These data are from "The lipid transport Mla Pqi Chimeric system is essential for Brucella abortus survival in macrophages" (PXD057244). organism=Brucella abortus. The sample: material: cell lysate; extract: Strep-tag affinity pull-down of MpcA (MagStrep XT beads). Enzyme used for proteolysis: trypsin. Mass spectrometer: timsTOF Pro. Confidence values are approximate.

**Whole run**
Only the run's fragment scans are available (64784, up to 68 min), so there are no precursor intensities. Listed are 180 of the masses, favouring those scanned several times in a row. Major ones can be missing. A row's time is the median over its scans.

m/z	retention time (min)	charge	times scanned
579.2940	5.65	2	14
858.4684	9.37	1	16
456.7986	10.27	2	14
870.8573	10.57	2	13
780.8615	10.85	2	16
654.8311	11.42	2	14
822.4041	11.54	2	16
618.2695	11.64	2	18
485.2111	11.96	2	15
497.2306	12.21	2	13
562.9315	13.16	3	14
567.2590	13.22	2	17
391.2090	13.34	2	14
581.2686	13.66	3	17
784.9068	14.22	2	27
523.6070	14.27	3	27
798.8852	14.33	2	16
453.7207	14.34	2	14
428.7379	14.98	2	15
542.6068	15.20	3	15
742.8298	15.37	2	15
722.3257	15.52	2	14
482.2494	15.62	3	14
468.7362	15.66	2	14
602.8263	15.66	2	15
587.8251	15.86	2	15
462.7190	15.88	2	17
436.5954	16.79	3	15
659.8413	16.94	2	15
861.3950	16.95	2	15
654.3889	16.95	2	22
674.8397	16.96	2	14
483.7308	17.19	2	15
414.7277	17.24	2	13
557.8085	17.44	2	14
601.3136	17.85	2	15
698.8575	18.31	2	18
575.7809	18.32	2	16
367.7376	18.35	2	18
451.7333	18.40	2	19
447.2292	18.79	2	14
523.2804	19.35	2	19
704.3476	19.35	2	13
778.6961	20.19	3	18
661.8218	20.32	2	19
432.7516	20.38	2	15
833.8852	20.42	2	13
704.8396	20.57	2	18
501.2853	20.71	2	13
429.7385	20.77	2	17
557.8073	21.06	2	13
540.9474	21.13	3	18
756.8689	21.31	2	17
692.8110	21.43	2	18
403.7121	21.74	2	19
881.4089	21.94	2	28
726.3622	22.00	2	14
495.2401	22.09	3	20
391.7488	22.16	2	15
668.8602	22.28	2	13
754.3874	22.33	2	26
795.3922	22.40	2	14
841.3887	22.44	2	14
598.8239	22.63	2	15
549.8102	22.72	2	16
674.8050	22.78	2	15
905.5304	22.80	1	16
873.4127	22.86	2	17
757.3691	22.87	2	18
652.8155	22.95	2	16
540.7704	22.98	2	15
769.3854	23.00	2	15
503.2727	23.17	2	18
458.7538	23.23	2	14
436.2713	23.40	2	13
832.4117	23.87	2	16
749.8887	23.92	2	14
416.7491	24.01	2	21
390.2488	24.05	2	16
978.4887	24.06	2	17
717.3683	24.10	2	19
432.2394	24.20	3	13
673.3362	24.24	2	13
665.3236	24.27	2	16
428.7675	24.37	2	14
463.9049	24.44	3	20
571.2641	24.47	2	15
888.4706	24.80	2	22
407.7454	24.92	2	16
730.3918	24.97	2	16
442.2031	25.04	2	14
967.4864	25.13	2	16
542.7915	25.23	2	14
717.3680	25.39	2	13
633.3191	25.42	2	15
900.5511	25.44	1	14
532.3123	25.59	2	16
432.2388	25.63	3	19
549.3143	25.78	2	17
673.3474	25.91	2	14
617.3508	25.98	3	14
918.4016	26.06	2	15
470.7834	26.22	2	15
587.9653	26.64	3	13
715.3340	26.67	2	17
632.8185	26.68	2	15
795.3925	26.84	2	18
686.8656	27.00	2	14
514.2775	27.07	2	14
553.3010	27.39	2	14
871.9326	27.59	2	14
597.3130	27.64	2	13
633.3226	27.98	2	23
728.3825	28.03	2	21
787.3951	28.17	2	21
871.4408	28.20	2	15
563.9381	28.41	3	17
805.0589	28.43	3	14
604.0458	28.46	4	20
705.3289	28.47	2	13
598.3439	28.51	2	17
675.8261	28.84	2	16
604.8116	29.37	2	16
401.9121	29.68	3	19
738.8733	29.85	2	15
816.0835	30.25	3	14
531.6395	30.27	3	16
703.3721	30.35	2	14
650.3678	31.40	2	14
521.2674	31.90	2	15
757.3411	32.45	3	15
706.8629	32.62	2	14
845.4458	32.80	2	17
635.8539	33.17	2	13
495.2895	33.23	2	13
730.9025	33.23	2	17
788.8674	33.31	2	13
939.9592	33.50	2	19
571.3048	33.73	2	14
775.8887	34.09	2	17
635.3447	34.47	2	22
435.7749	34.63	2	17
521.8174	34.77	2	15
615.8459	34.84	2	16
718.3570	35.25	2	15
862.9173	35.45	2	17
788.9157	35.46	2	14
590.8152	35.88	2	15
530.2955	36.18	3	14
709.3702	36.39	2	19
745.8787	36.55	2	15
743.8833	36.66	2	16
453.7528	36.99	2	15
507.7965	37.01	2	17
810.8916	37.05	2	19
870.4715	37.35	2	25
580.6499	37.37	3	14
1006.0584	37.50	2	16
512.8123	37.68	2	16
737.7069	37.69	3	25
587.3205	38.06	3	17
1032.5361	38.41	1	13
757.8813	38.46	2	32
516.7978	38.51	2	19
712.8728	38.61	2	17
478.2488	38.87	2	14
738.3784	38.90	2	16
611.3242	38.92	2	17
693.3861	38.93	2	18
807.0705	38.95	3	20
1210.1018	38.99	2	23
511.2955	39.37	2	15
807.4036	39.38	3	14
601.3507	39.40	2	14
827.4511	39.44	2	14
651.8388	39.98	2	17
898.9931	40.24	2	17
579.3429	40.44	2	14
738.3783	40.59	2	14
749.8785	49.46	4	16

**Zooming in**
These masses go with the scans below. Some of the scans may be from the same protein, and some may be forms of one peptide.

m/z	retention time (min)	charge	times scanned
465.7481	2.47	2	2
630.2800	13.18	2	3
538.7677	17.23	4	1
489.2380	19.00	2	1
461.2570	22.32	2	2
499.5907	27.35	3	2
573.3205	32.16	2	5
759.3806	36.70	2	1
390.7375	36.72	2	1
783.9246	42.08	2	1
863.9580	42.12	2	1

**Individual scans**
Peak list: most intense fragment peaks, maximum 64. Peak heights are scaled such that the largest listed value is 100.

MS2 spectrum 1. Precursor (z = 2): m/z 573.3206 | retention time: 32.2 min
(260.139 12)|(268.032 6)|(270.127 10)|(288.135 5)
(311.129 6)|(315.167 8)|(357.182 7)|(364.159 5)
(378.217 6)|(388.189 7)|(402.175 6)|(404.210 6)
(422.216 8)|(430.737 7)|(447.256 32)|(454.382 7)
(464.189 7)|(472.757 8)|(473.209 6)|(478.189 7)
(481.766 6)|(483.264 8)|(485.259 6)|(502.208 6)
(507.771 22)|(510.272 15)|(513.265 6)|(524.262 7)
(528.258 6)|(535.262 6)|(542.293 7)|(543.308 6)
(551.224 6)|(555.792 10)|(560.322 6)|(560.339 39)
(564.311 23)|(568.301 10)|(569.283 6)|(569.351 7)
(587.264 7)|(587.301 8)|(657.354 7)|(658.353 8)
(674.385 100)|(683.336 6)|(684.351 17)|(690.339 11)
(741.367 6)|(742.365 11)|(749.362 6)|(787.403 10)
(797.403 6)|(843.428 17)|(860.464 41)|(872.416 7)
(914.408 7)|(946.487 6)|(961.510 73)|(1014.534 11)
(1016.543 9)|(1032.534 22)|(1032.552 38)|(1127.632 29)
Call: IATWNINSVK (99%)
Protein: Xth-1, exodeoxyribonuclease III (xth-1, Q57DN4)
Fragment matches:
- 674.385: y6
- 961.510: y8
- 860.464: y7
- 560.339: y5
- 1032.552: y9
- 447.256: y4
- 564.311: precursor-18(2+)
- 507.771: y9-18(2+)
- 843.428: y7-17
- 260.139: internal-TW-28
- 1014.534: y9-18
- 315.167: internal-INS
- 657.354: y6-17
- 430.737: y7(2+)
- 402.175: internal-TWN
- 528.258: internal-WNIN
- 288.135: internal-TW

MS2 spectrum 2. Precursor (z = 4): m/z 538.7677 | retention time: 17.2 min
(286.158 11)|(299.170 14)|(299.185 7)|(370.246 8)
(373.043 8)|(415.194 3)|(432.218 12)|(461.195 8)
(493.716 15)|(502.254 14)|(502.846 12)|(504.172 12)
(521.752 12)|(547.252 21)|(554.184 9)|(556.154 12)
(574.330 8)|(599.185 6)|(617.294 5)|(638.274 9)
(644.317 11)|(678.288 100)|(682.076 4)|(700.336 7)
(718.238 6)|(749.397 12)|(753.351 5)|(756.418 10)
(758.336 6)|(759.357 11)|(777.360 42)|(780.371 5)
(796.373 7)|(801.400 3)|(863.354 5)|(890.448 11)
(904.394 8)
Call: no peptide assigned

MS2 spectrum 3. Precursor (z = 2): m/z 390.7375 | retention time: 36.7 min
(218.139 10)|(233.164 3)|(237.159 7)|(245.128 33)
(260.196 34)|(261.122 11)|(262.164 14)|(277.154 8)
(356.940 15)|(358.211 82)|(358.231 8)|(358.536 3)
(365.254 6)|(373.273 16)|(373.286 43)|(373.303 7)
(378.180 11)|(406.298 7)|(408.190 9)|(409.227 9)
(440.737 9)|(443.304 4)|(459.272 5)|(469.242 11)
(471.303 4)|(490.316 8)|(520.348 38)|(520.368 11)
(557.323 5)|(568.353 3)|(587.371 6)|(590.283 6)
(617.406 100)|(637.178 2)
Call: unidentified

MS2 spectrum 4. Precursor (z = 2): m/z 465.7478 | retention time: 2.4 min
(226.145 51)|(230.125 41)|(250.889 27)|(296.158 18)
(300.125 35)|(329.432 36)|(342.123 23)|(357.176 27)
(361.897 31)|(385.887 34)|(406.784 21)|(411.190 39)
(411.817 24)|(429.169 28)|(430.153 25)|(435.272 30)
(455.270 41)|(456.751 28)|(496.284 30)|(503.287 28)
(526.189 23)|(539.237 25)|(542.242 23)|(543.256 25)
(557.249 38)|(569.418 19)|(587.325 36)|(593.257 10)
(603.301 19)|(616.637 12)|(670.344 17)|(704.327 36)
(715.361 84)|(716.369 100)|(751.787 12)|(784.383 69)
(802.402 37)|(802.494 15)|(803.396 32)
Call: KSPDEINK (99%)
Protein: Xth-1, exodeoxyribonuclease III (xth-1, Q57DN4)
Fragment matches:
- 715.361: y6
- 784.383: b7
- 411.190: b4-17
- 557.249: b5
- 802.402: y7
- 456.751: precursor-18(2+)
- 503.287: y4
- 357.176: internal-EIN
- 539.237: b5-18
- 296.158: b3-17
- 670.344: b6

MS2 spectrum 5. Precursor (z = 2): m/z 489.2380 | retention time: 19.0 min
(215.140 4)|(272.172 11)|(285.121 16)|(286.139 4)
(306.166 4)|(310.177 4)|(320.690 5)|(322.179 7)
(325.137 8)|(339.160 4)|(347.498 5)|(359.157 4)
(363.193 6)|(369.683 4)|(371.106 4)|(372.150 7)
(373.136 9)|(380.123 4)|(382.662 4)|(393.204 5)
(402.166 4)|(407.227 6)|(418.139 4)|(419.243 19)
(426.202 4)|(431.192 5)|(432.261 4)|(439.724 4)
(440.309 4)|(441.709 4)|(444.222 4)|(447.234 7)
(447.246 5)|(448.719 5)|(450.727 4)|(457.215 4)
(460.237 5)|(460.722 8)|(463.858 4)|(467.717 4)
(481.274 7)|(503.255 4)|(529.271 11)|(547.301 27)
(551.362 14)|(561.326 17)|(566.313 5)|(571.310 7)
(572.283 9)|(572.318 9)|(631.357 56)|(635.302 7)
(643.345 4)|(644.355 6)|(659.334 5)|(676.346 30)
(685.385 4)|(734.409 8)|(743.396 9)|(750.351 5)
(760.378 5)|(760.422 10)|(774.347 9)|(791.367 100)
Call: SVDEQFPR (99%)
Protein: Xth-1, exodeoxyribonuclease III (xth-1, Q57DN4)
Fragment matches:
- 791.367: y6
- 676.346: y5
- 547.301: y4
- 419.243: y3
- 272.172: y2
- 373.136: internal-DEQ
- 774.347: y6-17
Probably co-isolated: DKDLVPYK [z=2] - y2 310.177, b3 359.157, y3 407.227, b5 571.310, y6 734.409

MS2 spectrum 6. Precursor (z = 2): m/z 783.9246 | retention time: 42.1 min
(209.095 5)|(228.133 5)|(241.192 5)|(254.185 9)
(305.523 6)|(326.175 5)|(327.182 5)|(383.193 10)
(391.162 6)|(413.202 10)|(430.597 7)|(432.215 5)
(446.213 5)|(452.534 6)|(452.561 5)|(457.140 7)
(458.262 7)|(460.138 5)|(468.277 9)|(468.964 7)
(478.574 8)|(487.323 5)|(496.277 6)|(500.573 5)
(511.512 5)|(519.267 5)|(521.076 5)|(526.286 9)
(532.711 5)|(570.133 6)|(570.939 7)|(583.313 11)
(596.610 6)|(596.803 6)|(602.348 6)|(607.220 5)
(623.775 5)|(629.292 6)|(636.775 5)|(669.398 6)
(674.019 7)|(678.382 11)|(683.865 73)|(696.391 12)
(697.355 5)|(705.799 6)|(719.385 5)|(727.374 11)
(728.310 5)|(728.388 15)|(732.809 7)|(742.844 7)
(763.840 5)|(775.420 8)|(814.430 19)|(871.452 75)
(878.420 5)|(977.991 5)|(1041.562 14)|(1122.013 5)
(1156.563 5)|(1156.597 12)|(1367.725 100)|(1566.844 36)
Call: LSPLDGIGPDDLNIK (99%)
Protein: Recombination protein RecR (recR, Q57FY2)
Fragment matches:
- 871.452: y8
- 683.865: y13(2+)
- 1566.844: precursor
- 814.430: y7
- 1041.562: y10
- 696.391: b7
- 1156.597: y11
- 583.313: b6
- 678.382: b7-18
- 727.374: y14(2+)
- 383.193: internal-PLDG
- 413.202: internal-SPLD
- 526.286: b5
- 775.420: precursor-17(2+)
- 602.348: y5
- 496.277: internal-PLDGI
- 228.133: internal-GIG
- 487.323: y4

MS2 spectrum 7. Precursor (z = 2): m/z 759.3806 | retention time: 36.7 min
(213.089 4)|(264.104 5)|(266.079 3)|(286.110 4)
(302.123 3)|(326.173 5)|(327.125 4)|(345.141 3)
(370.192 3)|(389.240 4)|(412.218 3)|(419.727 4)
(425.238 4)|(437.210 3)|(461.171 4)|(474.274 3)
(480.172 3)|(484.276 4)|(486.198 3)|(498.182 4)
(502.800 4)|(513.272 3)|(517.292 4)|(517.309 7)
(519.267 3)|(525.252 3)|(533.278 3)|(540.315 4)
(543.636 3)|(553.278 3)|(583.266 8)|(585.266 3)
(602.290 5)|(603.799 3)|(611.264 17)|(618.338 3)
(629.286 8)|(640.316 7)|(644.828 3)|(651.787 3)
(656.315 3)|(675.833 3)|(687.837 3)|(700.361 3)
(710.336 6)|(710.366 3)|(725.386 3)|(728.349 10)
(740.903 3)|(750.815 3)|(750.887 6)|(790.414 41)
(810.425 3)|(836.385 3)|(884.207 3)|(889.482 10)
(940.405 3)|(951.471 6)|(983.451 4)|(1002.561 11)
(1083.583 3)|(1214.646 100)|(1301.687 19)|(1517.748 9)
Call: ESSPDIVC(+57.02)LQEIK (99%)
Protein: Xth-1, exodeoxyribonuclease III (xth-1, Q57DN4)
Fragment matches:
- 1214.646: y10
- 790.414: y6
- 1301.687: y11
- 611.264: b6-18
- 1002.561: y8
- 889.482: y7
- 728.349: b7
- 1517.748: precursor
- 629.286: b6
- 710.336: b7-18
- 326.173: internal-PDI
- 517.292: y4
- 498.182: b5-18
- 389.240: y3
- 484.276: internal-LQEI
- 425.238: internal-PDIV
- 213.089: internal-PD
- 983.451: b9-18

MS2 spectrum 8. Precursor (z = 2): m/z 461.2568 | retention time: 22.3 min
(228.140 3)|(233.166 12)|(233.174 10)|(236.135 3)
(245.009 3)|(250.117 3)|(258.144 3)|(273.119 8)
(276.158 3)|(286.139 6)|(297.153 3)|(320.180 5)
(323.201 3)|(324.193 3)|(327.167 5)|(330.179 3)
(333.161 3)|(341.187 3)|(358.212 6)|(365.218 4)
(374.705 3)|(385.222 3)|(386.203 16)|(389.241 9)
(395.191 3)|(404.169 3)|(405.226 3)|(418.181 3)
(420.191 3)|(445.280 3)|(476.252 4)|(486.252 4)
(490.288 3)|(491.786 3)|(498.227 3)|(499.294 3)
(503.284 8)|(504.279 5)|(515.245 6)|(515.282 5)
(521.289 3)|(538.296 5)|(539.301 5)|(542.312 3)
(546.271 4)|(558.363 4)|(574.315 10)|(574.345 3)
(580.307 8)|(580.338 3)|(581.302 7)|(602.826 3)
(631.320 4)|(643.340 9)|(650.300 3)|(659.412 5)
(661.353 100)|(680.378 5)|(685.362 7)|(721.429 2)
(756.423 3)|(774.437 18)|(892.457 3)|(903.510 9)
Call: FISANIEK (99%)
Protein: Xth-1, exodeoxyribonuclease III (xth-1, Q57DN4)
Fragment matches:
- 661.353: y6
- 774.437: y7
- 386.203: internal-ISAN
- 233.166: a2
- 574.315: y5
- 643.340: y6-18
- 389.241: y3
- 503.284: y4
- 273.119: internal-SAN
- 486.252: y4-17
- 330.179: b3-18
- 258.144: y2-18
- 276.158: y2
- 756.423: y7-18

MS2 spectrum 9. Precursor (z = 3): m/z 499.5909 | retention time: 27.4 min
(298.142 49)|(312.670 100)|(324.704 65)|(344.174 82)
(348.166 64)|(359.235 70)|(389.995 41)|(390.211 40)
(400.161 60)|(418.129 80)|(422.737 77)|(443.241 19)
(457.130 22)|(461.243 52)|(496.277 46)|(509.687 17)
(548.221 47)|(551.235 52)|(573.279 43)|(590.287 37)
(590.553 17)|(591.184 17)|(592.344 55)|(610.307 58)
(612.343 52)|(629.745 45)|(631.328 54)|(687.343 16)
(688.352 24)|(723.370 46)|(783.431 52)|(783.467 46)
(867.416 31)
Call: IDHLMLSPEATNR (90%)
Protein: Xth-1, exodeoxyribonuclease III (xth-1, Q57DN4)
Fragment matches:
- 344.174: y6(2+)
- 348.166: b3-18
- 610.307: b5
- 461.243: y4
- 298.142: internal-PEA
- 390.211: y3
- 590.287: y5
- 443.241: y4-18
- 687.343: y6

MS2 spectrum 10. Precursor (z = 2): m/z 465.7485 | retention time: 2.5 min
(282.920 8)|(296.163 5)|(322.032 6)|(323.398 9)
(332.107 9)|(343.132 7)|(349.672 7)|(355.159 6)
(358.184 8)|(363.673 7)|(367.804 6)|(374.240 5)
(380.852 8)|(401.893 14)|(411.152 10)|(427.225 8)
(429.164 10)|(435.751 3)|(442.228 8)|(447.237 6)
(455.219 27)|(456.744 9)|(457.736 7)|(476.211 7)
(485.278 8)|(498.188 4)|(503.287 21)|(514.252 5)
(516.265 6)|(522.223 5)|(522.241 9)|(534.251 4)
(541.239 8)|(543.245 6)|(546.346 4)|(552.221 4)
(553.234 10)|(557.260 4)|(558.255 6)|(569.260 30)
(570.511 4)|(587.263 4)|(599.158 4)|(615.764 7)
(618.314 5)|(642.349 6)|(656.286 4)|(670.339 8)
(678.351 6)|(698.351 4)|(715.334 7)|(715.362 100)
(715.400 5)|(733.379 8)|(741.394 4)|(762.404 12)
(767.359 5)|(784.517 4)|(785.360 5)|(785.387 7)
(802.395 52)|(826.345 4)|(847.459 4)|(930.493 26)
Same precursor as scan 4 and at about the same time. Shared peaks include scan 4's b5, b6, y4, y6 and y7.
Call: KSPDEINK (99%)
Protein: Xth-1, exodeoxyribonuclease III (xth-1, Q57DN4)
Fragment matches:
- 715.362: y6
- 802.395: y7
- 569.260: internal-PDEIN
- 930.493: precursor
- 503.287: y4
- 429.164: internal-SPDE
- 456.744: precursor-18(2+)
- 358.184: y6(2+)
- 485.278: y4-18
- 670.339: b6
- 349.672: y6-17(2+)
- 642.349: a6
- 785.360: y7-17
- 767.359: b7-17
- 296.163: b3-17
- 374.240: y3
- 618.314: y5
- 557.260: b5

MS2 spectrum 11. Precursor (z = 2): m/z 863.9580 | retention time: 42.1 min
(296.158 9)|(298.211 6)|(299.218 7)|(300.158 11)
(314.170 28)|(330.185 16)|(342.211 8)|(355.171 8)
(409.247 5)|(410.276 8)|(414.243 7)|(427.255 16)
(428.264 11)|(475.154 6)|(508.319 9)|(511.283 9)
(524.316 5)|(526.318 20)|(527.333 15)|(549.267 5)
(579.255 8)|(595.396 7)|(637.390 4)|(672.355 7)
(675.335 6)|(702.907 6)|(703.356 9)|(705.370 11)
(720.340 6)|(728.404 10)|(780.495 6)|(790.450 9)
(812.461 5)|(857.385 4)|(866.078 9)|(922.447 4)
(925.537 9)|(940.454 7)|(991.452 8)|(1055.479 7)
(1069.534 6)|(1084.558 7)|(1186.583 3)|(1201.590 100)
Call: EALLVPLGGAMQEAAEK (90%)
Protein: Recombination protein RecR (recR, Q57FY2)
Fragment matches:
- 1201.590: y12
- 314.170: b3
- 526.318: b5
- 427.255: b4
- 508.319: b5-18
- 296.158: b3-18
- 991.452: y10
- 675.335: y6
- 298.211: internal-ALL
- 409.247: b4-18

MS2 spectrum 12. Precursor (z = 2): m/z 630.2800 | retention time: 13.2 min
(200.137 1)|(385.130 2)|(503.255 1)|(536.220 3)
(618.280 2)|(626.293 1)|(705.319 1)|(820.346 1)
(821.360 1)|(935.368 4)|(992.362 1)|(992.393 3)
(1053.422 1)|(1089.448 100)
Call: GLPGDDSDEQAR (99%)
Protein: Xth-1, exodeoxyribonuclease III (xth-1, Q57DN4)
Fragment matches:
- 1089.448: y10
- 935.368: y8
- 992.393: y9
- 536.220: y10-18(2+)
- 618.280: y5
- 820.346: y7
- 503.255: y4
- 705.319: y6

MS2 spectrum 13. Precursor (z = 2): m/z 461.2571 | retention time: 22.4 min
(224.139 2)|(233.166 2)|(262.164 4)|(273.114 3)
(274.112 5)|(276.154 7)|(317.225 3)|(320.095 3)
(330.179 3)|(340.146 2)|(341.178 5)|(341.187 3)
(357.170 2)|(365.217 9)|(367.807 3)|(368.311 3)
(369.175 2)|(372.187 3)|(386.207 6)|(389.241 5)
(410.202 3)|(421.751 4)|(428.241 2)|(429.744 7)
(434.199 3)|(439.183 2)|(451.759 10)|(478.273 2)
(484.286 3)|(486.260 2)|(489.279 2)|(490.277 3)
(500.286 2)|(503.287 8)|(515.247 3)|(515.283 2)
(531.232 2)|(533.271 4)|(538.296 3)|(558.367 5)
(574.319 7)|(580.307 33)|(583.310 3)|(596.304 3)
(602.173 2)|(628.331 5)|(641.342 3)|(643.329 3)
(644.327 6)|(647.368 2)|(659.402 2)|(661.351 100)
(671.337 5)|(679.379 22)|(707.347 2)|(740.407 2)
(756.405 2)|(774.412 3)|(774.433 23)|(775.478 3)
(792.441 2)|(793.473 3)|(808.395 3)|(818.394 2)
The same precursor as scan 8 and at about the same time. The peaks in common include scan 8's y2, y3, y4, y5, y6 and y7.
Call: FISANIEK (99%)
Protein: Xth-1, exodeoxyribonuclease III (xth-1, Q57DN4)
Fragment matches:
- 661.351: y6
- 774.433: y7
- 503.287: y4
- 276.154: y2
- 574.319: y5
- 644.327: y6-17
- 389.241: y3
- 533.271: b5
- 330.179: b3-18
- 233.166: a2
- 486.260: y4-17
Probably co-isolated: QLVSQFAK [z=2] - y3 365.217, y5 580.307, y6 679.379, b7 774.412

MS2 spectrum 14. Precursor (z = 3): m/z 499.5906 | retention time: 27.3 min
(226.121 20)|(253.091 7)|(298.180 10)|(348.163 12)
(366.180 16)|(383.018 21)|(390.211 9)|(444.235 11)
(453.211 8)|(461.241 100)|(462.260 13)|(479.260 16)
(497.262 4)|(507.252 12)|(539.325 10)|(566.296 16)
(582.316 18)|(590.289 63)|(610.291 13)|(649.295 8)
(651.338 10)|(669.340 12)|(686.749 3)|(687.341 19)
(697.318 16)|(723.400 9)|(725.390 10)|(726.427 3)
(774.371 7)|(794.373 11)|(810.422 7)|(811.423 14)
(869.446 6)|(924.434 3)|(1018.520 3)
Same precursor as scan 9 and at about the same time. The peaks in common include scan 9's y3, y4, y5 and y6.
Call: IDHLMLSPEATNR (99%)
Protein: Xth-1, exodeoxyribonuclease III (xth-1, Q57DN4)
Fragment matches:
- 461.241: y4
- 590.289: y5
- 687.341: y6
- 366.180: b3
- 479.260: b4
- 566.296: y10(2+)
- 610.291: b5
- 348.163: b3-18
- 669.340: y6-18
- 444.235: y8(2+)
- 723.400: b6
- 390.211: y3
- 253.091: internal-DH
- 810.422: b7
- 774.371: y7
- 869.446: y8-18
- 1018.520: b9-18

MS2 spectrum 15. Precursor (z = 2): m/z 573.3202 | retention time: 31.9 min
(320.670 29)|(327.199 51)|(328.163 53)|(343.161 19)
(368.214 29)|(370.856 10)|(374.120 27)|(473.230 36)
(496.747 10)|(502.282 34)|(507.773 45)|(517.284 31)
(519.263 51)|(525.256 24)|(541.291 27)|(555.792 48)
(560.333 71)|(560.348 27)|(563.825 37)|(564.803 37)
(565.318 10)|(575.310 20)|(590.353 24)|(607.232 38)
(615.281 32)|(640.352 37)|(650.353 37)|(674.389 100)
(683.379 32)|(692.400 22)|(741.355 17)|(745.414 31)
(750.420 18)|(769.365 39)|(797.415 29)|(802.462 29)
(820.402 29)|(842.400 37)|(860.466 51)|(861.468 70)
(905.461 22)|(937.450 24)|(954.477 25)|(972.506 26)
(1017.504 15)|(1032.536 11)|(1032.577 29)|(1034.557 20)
The same precursor as scan 1 and at about the same time. Recurring here: scan 1's y5, y6, y7 and y9.
Call: IATWNINSVK (90%)
Protein: Xth-1, exodeoxyribonuclease III (xth-1, Q57DN4)
Fragment matches:
- 674.389: y6
- 560.333: y5
- 860.466: y7
- 507.773: y9-18(2+)
- 564.803: precursor-17(2+)
- 1032.536: y9

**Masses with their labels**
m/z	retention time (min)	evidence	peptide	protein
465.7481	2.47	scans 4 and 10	KSPDEINK	xth-1
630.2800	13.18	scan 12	GLPGDDSDEQAR	xth-1
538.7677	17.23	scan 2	unassigned	-
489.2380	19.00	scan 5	SVDEQFPR	xth-1
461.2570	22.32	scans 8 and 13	FISANIEK	xth-1
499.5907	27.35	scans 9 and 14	IDHLMLSPEATNR	xth-1
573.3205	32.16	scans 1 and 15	IATWNINSVK	xth-1
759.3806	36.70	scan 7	ESSPDIVC(+57.02)LQEIK	xth-1
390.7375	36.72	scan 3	unassigned	-
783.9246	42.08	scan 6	LSPLDGIGPDDLNIK	recR
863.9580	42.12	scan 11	EALLVPLGGAMQEAAEK	recR

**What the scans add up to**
- Scans 1, 4, 5, 7, 8, 9, 10, 12, 13, 14 and 15: 7 peptides of Xth-1, exodeoxyribonuclease III (xth-1, Q57DN4). These scans cover residues 3-12, 24-44, 71-90 and 220-240 of its 260 residues.
- Scans 6 and 11: 2 peptides of Recombination protein RecR (recR, Q57FY2). These scans cover residues 40-56 and 114-128 of its 201 residues.